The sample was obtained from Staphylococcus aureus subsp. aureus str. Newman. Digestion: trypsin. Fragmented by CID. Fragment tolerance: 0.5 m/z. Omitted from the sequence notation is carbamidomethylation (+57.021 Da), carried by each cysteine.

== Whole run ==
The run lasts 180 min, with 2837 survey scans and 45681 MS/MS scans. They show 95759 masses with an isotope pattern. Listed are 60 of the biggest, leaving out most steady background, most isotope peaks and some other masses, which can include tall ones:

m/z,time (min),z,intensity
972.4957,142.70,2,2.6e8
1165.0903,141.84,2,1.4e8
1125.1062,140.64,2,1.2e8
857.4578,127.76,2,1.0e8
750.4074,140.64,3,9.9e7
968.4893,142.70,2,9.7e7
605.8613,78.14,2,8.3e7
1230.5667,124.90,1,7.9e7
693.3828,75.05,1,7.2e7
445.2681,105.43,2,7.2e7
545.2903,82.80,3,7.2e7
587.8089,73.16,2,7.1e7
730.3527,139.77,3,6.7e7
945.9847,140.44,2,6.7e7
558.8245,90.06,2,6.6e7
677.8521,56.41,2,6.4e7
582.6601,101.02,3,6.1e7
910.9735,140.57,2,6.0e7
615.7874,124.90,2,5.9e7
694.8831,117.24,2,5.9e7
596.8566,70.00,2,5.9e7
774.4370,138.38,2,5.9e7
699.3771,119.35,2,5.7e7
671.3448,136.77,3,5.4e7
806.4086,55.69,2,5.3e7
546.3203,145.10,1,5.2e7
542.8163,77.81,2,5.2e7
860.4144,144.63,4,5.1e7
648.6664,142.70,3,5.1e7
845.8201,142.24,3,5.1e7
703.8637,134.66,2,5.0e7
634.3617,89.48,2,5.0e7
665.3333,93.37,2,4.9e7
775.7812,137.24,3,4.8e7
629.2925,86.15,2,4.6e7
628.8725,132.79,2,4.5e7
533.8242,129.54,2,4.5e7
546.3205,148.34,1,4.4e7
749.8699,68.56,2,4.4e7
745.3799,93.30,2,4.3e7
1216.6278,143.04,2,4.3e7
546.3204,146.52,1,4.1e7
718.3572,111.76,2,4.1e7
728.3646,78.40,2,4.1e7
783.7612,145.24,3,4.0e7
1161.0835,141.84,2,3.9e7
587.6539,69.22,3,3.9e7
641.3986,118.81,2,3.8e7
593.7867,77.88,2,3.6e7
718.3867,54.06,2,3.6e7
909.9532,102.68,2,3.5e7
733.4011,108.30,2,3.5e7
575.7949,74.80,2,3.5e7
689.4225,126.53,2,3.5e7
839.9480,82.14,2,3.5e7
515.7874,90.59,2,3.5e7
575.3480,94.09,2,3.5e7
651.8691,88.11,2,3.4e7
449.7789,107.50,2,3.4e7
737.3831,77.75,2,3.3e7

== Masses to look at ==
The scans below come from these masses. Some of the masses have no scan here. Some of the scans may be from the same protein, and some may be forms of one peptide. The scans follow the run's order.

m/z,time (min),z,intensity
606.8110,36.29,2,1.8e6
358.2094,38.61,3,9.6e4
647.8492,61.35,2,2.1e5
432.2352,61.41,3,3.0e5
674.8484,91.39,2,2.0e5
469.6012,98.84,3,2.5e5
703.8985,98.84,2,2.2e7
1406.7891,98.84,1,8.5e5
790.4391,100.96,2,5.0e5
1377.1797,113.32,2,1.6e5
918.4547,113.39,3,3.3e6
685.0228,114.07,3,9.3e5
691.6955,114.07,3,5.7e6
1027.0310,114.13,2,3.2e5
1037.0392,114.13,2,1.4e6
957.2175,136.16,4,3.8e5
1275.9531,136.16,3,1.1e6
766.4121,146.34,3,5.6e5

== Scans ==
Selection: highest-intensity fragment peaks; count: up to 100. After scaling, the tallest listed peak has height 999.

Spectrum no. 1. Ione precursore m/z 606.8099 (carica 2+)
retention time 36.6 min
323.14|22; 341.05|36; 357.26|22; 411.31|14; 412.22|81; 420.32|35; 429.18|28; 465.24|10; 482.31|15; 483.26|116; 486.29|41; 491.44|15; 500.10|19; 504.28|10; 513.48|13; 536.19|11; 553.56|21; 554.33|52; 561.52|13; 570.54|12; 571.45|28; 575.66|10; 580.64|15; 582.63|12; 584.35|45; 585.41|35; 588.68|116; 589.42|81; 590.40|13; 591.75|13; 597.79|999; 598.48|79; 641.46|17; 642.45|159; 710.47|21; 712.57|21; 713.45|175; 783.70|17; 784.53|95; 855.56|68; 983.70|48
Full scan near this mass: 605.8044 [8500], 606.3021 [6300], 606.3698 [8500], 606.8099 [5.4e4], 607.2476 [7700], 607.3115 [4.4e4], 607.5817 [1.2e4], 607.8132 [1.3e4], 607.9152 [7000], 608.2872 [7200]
Sequence: QTQAAAGVEAMK[Label:13C(6)15N(2)] (confidence 99%)
Explained peaks: 357.26 [y3], 412.22 [b4-NH3], 429.18 [b4], 483.26 [b5-NH3], 486.29 [y4], 554.33 [b6-NH3], 571.45 [b6], 585.41 [y5], 597.79 [precursor-H2O++], 642.45 [y6], 710.47 [b8-NH3], 713.45 [y7], 784.53 [y8], 855.56 [y9], 983.70 [y10]

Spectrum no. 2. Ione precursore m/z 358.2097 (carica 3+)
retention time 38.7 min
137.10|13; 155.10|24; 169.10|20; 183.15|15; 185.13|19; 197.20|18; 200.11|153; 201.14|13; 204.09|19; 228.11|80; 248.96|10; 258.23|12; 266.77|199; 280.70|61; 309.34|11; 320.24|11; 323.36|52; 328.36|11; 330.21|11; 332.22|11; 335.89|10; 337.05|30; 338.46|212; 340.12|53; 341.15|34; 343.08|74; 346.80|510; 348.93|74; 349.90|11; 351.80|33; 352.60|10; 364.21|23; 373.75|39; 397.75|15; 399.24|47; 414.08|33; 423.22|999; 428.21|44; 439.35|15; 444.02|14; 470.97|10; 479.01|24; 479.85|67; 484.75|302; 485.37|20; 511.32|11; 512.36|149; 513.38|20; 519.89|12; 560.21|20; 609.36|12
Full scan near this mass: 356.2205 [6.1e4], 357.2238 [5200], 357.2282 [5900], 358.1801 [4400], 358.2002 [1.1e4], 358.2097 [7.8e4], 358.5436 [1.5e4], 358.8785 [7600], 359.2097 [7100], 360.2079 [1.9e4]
Sequence: NIVHIGHFK[Label:13C(6)15N(2)] (confidence 99%)
Explained peaks: 155.10 [y1], 200.11 [a2], 228.11 [b2], 373.75 [y6++], 423.22 [y7++], 479.85 [y8++]

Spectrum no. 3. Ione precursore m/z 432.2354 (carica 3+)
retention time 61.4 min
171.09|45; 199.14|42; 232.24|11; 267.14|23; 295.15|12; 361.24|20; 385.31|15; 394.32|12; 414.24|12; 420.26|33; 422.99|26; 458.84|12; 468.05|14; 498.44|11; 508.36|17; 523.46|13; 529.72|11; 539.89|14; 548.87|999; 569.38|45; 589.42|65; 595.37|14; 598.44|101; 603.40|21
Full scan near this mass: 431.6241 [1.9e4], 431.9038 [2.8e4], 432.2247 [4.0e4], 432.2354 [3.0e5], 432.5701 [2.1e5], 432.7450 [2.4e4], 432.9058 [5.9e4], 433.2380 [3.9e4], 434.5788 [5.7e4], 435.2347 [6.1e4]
Sequence: VVTRPFSFEGR (confidence 99%)
Explained peaks: 199.14 [b2], 420.26 [y7++], 548.87 [y9++], 589.42 [y10-H2O++], 595.37 [y5], 598.44 [y10++]

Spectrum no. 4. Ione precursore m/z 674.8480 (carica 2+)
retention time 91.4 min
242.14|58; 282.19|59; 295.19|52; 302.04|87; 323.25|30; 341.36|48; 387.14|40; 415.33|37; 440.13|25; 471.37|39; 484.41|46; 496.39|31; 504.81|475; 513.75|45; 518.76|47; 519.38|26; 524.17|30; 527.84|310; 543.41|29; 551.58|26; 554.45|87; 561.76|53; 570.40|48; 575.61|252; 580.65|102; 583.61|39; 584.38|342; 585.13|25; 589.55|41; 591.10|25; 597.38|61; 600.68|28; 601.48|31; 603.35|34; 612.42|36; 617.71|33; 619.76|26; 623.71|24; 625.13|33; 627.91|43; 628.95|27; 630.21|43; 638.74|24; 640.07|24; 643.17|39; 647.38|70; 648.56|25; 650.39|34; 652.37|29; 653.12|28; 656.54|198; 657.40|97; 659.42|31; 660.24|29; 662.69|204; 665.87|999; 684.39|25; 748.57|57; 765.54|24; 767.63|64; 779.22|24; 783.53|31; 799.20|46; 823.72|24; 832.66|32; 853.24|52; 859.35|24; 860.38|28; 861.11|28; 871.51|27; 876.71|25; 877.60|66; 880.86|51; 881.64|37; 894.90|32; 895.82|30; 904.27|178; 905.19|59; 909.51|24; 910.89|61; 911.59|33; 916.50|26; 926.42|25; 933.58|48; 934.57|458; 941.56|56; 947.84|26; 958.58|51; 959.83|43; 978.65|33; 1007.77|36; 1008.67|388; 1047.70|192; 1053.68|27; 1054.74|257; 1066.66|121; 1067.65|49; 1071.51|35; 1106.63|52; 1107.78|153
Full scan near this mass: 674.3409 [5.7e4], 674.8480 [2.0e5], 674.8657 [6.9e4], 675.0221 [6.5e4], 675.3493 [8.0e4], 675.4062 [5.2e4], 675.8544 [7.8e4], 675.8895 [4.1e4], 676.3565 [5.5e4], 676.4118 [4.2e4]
Sequence: GMIIGETYLESK[Label:13C(6)15N(2)] (confidence 99%)
Explained peaks: 242.14 [y2], 302.04 [b3], 415.33 [b4], 484.41 [y4], 601.48 [b6], 647.38 [y5], 648.56 [y5 M+1], 665.87 [precursor-H2O++], 748.57 [y6], 877.60 [y7], 934.57 [y8], 978.65 [b9], 1047.70 [y9], 1107.78 [b10]

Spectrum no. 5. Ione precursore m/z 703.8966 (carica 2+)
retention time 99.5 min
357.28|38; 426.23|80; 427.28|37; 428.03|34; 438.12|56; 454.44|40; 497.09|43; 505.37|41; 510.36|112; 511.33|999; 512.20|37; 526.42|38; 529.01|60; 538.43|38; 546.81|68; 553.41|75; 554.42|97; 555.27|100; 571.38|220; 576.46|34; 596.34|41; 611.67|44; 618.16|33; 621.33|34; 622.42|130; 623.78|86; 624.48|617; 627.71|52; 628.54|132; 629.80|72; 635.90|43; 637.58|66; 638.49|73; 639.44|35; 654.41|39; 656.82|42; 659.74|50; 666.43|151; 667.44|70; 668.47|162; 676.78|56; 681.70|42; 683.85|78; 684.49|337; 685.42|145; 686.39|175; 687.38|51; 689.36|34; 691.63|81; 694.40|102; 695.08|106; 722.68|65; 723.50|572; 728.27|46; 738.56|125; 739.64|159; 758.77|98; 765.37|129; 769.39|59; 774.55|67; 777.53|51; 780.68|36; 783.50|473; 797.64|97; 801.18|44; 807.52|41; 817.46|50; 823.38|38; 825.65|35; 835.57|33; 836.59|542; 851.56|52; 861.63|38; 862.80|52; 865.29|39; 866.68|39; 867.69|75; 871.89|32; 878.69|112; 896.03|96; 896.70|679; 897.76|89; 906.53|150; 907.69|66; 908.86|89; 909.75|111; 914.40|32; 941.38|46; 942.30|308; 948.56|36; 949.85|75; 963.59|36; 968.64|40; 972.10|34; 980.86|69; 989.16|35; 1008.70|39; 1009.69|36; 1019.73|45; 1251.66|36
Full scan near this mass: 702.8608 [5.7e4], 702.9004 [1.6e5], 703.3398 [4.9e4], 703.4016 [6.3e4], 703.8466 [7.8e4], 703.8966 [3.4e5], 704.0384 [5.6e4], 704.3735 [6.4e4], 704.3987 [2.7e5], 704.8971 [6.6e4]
Sequence: AAVDTLIVIPNDR[Label:13C(6)15N(4)] (confidence 99%)
Explained peaks: 357.28 [b4], 511.33 [y4], 512.20 [y4 M+1], 553.41 [b6-H2O], 571.38 [b6], 624.48 [y5], 666.43 [b7-H2O], 667.44 [b7-H2O M+1], 668.47 [y12++], 684.49 [b7], 685.42 [b7 M+1], 695.08 [precursor-H2O++], 723.50 [y6], 783.50 [b8], 836.59 [y7], 878.69 [b9-H2O], 896.70 [b9], 897.76 [b9 M+1]

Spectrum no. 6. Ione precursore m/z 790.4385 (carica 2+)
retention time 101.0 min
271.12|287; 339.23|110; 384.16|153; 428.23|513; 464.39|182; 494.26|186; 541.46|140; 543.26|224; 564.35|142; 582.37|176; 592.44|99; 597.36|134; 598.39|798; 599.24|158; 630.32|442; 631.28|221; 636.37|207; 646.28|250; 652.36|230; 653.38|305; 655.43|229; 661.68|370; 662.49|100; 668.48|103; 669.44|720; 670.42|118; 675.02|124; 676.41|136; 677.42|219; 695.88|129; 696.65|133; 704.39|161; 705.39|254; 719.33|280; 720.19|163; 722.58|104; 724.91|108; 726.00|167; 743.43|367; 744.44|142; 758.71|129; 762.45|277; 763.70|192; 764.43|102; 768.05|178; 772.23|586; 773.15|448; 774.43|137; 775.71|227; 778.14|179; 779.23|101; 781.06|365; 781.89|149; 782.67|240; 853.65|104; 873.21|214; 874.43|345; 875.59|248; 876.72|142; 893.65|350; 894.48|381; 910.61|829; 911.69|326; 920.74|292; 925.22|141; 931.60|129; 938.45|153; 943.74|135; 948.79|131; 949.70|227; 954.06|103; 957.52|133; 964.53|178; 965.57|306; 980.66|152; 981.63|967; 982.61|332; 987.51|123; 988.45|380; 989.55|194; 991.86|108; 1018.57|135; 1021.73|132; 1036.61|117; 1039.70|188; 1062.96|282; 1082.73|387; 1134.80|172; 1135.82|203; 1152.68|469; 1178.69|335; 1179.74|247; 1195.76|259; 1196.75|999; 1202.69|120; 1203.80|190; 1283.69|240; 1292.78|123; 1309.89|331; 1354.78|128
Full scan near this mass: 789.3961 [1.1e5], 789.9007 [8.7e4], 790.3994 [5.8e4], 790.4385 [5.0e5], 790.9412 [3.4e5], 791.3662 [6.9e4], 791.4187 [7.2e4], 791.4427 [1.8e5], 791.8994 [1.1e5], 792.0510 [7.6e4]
Sequence: GNVLNTAQIAGIMAAK[Label:13C(6)15N(2)] (confidence 99%)
Explained peaks: 271.12 [b3], 384.16 [b4], 428.23 [y4], 541.46 [y5], 582.37 [b6-NH3], 598.39 [y6], 599.24 [y6 M+1], 652.36 [b7-H2O or y7-NH3], 653.38 [b7-NH3], 655.43 [y13++], 669.44 [y7], 670.42 [b7], 910.61 [y9], 911.69 [y9 M+1], 964.53 [b10-H2O or y10-NH3], 965.57 [b10-NH3], 981.63 [y10], 1039.70 [b11], 1082.73 [y11], 1134.80 [b12-H2O], 1152.68 [b12], 1196.75 [y12], 1283.69 [b13], 1292.78 [y13-NH3], 1309.89 [y13], 1354.78 [b14]

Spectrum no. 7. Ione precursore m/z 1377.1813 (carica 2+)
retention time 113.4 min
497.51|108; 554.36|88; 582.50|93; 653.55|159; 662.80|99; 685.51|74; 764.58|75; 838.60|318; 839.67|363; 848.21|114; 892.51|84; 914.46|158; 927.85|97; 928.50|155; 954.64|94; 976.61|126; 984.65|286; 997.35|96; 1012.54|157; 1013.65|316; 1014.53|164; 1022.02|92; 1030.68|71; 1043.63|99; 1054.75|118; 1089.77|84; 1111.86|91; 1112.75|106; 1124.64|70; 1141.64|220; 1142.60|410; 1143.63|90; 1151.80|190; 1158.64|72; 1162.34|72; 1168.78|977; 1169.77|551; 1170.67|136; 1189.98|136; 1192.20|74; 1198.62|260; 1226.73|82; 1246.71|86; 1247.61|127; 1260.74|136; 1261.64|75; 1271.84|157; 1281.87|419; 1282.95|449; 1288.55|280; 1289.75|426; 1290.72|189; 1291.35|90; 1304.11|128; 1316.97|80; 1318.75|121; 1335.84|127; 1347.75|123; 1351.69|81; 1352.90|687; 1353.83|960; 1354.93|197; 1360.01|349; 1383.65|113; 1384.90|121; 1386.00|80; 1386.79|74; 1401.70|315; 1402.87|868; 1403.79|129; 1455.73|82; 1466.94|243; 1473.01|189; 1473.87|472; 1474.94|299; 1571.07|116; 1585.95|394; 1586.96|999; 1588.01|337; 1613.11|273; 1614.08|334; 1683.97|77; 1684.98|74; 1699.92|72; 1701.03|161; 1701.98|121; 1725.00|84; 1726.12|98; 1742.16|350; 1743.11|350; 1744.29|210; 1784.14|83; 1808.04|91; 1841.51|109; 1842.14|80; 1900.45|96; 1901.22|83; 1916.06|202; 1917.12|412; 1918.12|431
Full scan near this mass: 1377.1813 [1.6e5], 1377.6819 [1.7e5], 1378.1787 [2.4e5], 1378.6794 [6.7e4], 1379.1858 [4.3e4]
Sequence: MIDHGMNNVEFIAINTDGQALNLSK[Label:13C(6)15N(2)] (confidence 99%)
Explained peaks: 497.51 [b4], 554.36 [b5], 582.50 [y5], 653.55 [y6], 685.51 [b6], 764.58 [y7-NH3], 838.60 [y8], 984.65 [a9], 1012.54 [b9], 1054.75 [y10], 1124.64 [b10-NH3], 1141.64 [b10], 1168.78 [y11], 1169.77 [y11 M+1], 1260.74 [a11], 1281.87 [y12], 1288.55 [b11], 1335.84 [y13-NH3], 1352.90 [y13], 1401.70 [b12], 1455.73 [b13-NH3], 1585.95 [b14], 1613.11 [y15], 1614.08 [y15 M+1], 1699.92 [b15], 1725.00 [y16-NH3], 1726.12 [y16-NH3 M+1], 1742.16 [y16], 1743.11 [y16 M+1], 1916.06 [b17]

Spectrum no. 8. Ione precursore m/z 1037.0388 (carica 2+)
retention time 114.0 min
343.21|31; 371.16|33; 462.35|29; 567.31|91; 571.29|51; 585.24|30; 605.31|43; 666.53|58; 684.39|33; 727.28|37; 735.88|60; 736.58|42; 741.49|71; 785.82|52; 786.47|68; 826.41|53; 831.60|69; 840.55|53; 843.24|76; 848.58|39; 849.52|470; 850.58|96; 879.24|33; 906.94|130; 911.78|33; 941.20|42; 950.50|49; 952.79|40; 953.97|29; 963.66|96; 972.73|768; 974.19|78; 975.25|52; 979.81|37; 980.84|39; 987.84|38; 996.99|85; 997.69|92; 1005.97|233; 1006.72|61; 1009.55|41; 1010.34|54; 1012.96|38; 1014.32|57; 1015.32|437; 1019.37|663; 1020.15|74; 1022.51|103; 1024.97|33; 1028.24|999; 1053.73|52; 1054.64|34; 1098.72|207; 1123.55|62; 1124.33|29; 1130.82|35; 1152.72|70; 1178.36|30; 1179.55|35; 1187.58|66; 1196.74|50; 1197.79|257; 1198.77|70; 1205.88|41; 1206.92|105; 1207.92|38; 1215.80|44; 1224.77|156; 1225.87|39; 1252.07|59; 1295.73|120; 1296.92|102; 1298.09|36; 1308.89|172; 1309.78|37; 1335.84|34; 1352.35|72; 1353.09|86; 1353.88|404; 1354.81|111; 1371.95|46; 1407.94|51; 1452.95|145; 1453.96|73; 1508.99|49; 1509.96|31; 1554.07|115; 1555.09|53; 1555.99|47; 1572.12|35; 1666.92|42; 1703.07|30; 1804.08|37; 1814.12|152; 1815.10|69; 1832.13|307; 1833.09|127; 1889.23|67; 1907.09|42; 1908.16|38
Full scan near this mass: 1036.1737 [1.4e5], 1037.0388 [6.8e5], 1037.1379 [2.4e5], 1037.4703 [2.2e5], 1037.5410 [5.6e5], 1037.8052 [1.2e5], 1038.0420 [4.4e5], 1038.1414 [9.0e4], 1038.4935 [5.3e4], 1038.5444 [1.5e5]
Sequence: EMGALTVGVVTR[Label:13C(6)15N(4)]PFSFEGR[Label:13C(6)15N(4)] (confidence 99%)
Explained peaks: 585.24 [b6-H2O], 605.31 [y5], 684.39 [b7-H2O], 741.49 [b8-H2O], 840.55 [b9-H2O], 849.52 [y7], 850.58 [y7 M+1], 906.94 [y17++], 963.66 [y18-H2O++], 972.73 [y18++], 997.69 [y8-H2O], 1015.32 [y8], 1028.24 [precursor-H2O++], 1098.72 [y9-H2O], 1196.74 [a12], 1197.79 [y10-H2O], 1206.92 [b12-H2O], 1207.92 [b12-H2O M+1], 1215.80 [y10], 1224.77 [b12], 1225.87 [b12 M+1], 1371.95 [y12], 1452.95 [y13-H2O], 1666.92 [y15-H2O], 1703.07 [b16], 1814.12 [b17-H2O], 1832.13 [b17], 1833.09 [b17 M+1], 1889.23 [b18]

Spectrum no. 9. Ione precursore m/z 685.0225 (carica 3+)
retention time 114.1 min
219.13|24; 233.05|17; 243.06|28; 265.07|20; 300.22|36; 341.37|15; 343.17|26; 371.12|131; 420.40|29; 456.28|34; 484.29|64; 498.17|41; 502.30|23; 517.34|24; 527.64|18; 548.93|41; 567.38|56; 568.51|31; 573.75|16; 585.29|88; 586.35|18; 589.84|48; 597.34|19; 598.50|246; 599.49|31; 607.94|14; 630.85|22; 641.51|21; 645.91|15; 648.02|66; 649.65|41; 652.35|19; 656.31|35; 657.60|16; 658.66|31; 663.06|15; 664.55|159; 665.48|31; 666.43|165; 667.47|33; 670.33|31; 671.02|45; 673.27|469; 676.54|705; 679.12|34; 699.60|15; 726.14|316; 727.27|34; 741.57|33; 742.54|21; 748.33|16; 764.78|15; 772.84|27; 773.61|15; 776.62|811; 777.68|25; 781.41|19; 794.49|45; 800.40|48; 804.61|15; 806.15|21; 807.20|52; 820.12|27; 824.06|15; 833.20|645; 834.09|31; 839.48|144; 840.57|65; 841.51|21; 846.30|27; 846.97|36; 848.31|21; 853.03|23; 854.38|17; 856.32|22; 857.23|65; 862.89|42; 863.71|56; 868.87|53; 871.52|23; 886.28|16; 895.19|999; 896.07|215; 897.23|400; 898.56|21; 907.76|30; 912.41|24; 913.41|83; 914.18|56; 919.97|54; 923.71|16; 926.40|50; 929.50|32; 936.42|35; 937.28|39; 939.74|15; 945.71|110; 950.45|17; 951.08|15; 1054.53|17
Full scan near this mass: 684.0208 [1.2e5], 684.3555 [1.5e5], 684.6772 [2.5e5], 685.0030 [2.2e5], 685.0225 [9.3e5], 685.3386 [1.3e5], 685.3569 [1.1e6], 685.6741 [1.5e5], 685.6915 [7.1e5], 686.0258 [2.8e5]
Sequence: EMGALTVGVVTRPFSFEGR (confidence 99%)
Explained peaks: 371.12 [b4-H2O], 502.30 [b5], 548.93 [y9++], 585.29 [b6-H2O], 586.35 [b6-H2O M+1], 598.50 [y10++ or y17+++], 676.54 [y12++], 726.14 [y13++], 776.62 [y14++], 833.20 [y15++], 839.48 [y7], 840.57 [y7 M+1], 897.23 [y17++]

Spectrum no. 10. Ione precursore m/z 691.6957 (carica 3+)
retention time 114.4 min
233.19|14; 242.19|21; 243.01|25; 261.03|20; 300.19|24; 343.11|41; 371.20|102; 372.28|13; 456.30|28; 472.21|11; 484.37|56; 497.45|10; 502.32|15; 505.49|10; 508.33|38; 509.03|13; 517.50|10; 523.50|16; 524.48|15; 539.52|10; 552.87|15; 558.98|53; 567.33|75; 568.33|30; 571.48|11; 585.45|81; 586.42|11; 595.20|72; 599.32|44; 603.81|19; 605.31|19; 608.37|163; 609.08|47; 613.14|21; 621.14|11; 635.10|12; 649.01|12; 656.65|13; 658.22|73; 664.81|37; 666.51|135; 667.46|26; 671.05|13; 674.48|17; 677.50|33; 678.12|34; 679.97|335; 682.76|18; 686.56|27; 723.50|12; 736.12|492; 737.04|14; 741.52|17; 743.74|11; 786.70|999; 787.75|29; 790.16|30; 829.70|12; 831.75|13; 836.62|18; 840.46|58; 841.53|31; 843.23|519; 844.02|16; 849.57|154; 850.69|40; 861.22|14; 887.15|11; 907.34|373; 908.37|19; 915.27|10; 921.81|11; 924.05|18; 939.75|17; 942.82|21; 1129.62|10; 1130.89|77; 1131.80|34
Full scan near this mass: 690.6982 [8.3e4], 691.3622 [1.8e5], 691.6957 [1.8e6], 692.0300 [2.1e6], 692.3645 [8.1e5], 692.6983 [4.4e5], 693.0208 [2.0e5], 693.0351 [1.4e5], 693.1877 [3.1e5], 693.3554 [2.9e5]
Compared with scan 9, this peptide measures about 20.02 Da heavier. Moved by the same mass, divided by the ion's charge: that scan's y9++ to 558.98, y12++ to 686.56, y13++ to 736.12, y14++ to 786.70, y15++ to 843.23.
Sequence: EMGALTVGVVTR[Label:13C(6)15N(4)]PFSFEGR[Label:13C(6)15N(4)] (confidence 99%)
Explained peaks: 242.19 [y2], 243.01 [b2-H2O], 261.03 [b2], 300.19 [b3-H2O], 371.20 [y3], 372.28 [y3 M+1], 484.37 [b5-H2O], 508.33 [y8++], 558.98 [y9++], 585.45 [b6-H2O], 586.42 [b6-H2O M+1], 608.37 [y10++], 613.14 [b12++], 677.50 [y12-H2O++], 686.56 [y12++], 736.12 [y13++], 786.70 [y14++], 840.46 [b9-H2O], 841.53 [b9-H2O M+1], 843.23 [y15++], 849.57 [y7], 850.69 [y7 M+1], 907.34 [y17++]

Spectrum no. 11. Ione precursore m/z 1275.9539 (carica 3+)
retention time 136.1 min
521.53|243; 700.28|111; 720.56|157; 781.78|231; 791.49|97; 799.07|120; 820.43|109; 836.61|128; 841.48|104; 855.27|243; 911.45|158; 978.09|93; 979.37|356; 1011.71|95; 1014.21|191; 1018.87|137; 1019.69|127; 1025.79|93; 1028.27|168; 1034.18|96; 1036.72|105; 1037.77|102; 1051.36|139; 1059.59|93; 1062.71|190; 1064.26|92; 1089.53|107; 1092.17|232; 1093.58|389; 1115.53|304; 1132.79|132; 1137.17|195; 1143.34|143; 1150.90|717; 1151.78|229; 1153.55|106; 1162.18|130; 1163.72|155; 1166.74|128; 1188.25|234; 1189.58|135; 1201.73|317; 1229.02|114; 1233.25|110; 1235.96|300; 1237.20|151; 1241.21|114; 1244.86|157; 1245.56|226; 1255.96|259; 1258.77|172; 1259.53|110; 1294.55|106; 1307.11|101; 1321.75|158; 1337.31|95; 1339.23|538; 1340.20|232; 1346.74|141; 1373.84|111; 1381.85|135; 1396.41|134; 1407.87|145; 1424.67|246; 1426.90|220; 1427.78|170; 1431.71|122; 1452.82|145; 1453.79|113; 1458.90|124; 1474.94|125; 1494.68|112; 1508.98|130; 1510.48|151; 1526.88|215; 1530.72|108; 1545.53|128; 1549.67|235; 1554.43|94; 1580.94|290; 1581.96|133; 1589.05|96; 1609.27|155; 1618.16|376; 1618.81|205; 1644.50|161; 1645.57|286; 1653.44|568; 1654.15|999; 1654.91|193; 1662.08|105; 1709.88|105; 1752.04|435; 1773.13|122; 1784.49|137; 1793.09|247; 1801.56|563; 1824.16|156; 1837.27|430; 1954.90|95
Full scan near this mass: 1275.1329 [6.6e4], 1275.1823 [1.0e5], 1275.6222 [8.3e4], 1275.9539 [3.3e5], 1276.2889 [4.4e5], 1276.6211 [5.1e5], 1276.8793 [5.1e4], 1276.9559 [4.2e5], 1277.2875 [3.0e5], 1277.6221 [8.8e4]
Sequence: AAEESR[Label:13C(6)15N(4)]EQIEDAIQGADMVFVTSGMGGGTGTGAAPVVAK[Label:13C(6)15N(2)] (confidence 99%)
Explained peaks: 521.53 [y5], 720.56 [y8], 855.27 [b16++], 911.45 [b8], 978.09 [b18++], 979.37 [y11], 1036.72 [y12], 1059.59 [y23++], 1093.58 [y13], 1150.90 [b21++ or y14], 1153.55 [b10], 1321.75 [y16-NH3 or b12-H2O], 1337.31 [y29++], 1407.87 [y17-H2O], 1452.82 [b13], 1453.79 [b13 M+1], 1474.94 [b29++], 1526.88 [y18], 1580.94 [b14], 1581.96 [b14 M+1], 1618.16 [b33++], 1644.50 [b34-H2O++], 1653.44 [b34++], 1773.13 [y20], 1954.90 [b18]

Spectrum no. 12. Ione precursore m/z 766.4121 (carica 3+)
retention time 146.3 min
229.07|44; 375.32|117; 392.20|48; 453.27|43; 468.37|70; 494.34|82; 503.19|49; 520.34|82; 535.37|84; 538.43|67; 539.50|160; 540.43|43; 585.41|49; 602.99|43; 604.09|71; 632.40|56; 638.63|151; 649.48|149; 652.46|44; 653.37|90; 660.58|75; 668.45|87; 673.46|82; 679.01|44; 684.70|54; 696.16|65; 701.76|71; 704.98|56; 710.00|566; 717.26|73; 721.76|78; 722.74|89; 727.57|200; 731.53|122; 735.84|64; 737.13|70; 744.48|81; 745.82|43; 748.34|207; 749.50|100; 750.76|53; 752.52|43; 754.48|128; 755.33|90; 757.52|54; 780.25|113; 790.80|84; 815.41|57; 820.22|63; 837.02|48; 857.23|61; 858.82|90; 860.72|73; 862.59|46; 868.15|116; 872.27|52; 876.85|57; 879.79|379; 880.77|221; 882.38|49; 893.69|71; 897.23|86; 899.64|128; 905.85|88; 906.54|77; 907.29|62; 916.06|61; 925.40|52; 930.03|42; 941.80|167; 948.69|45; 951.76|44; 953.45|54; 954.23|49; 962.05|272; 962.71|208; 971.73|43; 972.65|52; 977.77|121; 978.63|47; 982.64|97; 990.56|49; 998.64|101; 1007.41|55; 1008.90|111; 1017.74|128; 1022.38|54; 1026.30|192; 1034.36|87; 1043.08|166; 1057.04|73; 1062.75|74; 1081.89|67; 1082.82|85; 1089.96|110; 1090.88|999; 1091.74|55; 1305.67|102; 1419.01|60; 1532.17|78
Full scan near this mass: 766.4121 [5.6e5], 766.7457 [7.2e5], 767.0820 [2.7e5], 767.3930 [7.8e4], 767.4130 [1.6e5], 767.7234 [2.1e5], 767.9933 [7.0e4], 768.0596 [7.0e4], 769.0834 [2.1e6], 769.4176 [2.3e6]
Sequence: VLINVVNFYENLLNNYKEV (confidence 99%)
Explained peaks: 375.32 [y3], 520.34 [y4-H2O], 538.43 [y4], 539.50 [b5], 540.43 [b5 M+1], 638.63 [b6], 652.46 [y5], 653.37 [b11++], 710.00 [b12++], 752.52 [b7], 862.59 [y7-NH3], 879.79 [y7 or y14++], 899.64 [b8], 962.05 [b16++], 977.77 [y16-H2O++], 1026.30 [b17++], 1034.36 [y17-H2O++], 1043.08 [y17++], 1062.75 [b9], 1090.88 [b18++], 1305.67 [b11], 1419.01 [b12]

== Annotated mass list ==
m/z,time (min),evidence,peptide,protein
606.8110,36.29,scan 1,QTQAAAGVEAMK[Label:13C(6)15N(2)],ftsZ
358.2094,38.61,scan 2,NIVHIGHFK[Label:13C(6)15N(2)],SAV1398
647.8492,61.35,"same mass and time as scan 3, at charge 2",VVTRPFSFEGR,ftsZ
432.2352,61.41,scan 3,VVTRPFSFEGR,ftsZ
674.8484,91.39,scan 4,GMIIGETYLESK[Label:13C(6)15N(2)],moaC
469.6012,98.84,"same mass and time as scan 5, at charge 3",AAVDTLIVIPNDR[Label:13C(6)15N(4)],ftsZ
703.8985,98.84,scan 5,AAVDTLIVIPNDR[Label:13C(6)15N(4)],ftsZ
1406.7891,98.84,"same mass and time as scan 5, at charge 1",AAVDTLIVIPNDR[Label:13C(6)15N(4)],ftsZ
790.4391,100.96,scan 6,GNVLNTAQIAGIMAAK[Label:13C(6)15N(2)],moaC
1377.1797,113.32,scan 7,MIDHGMNNVEFIAINTDGQALNLSK[Label:13C(6)15N(2)],ftsZ
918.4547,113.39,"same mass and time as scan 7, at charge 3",MIDHGMNNVEFIAINTDGQALNLSK[Label:13C(6)15N(2)],ftsZ
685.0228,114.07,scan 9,EMGALTVGVVTRPFSFEGR,ftsZ
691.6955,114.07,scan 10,EMGALTVGVVTR[Label:13C(6)15N(4)]PFSFEGR[Label:13C(6)15N(4)],ftsZ
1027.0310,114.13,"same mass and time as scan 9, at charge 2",EMGALTVGVVTRPFSFEGR,ftsZ
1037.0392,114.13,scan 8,EMGALTVGVVTR[Label:13C(6)15N(4)]PFSFEGR[Label:13C(6)15N(4)],ftsZ
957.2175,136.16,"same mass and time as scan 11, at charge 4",AAEESR[Label:13C(6)15N(4)]EQIEDAIQGADMVFVTSGMGGGTGTGAAPVVAK[Label:13C(6)15N(2)],ftsZ
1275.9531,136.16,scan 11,AAEESR[Label:13C(6)15N(4)]EQIEDAIQGADMVFVTSGMGGGTGTGAAPVVAK[Label:13C(6)15N(2)],ftsZ
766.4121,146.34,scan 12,VLINVVNFYENLLNNYKEV,a variant or close relative of SAV1398

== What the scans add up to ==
- Scans 1, 3, 5, 7, 8, 9, 10 and 11: 6 peptides of Cell division protein FtsZ (ftsZ, P0A031). These scans cover residues 30-54, 81-119, 123-141 and 144-168 of its 390 residues.
- Scans 2 and 12: 2 peptides of Uncharacterized hydrolase SAV1398 (SAV1398, Q99U87) or of its close relatives.
- Scans 4 and 6: 2 peptides of Cyclic pyranopterin monophosphate synthase (moaC, A6QJB4). These scans cover residues 52-67 and 139-150 of its 164 residues.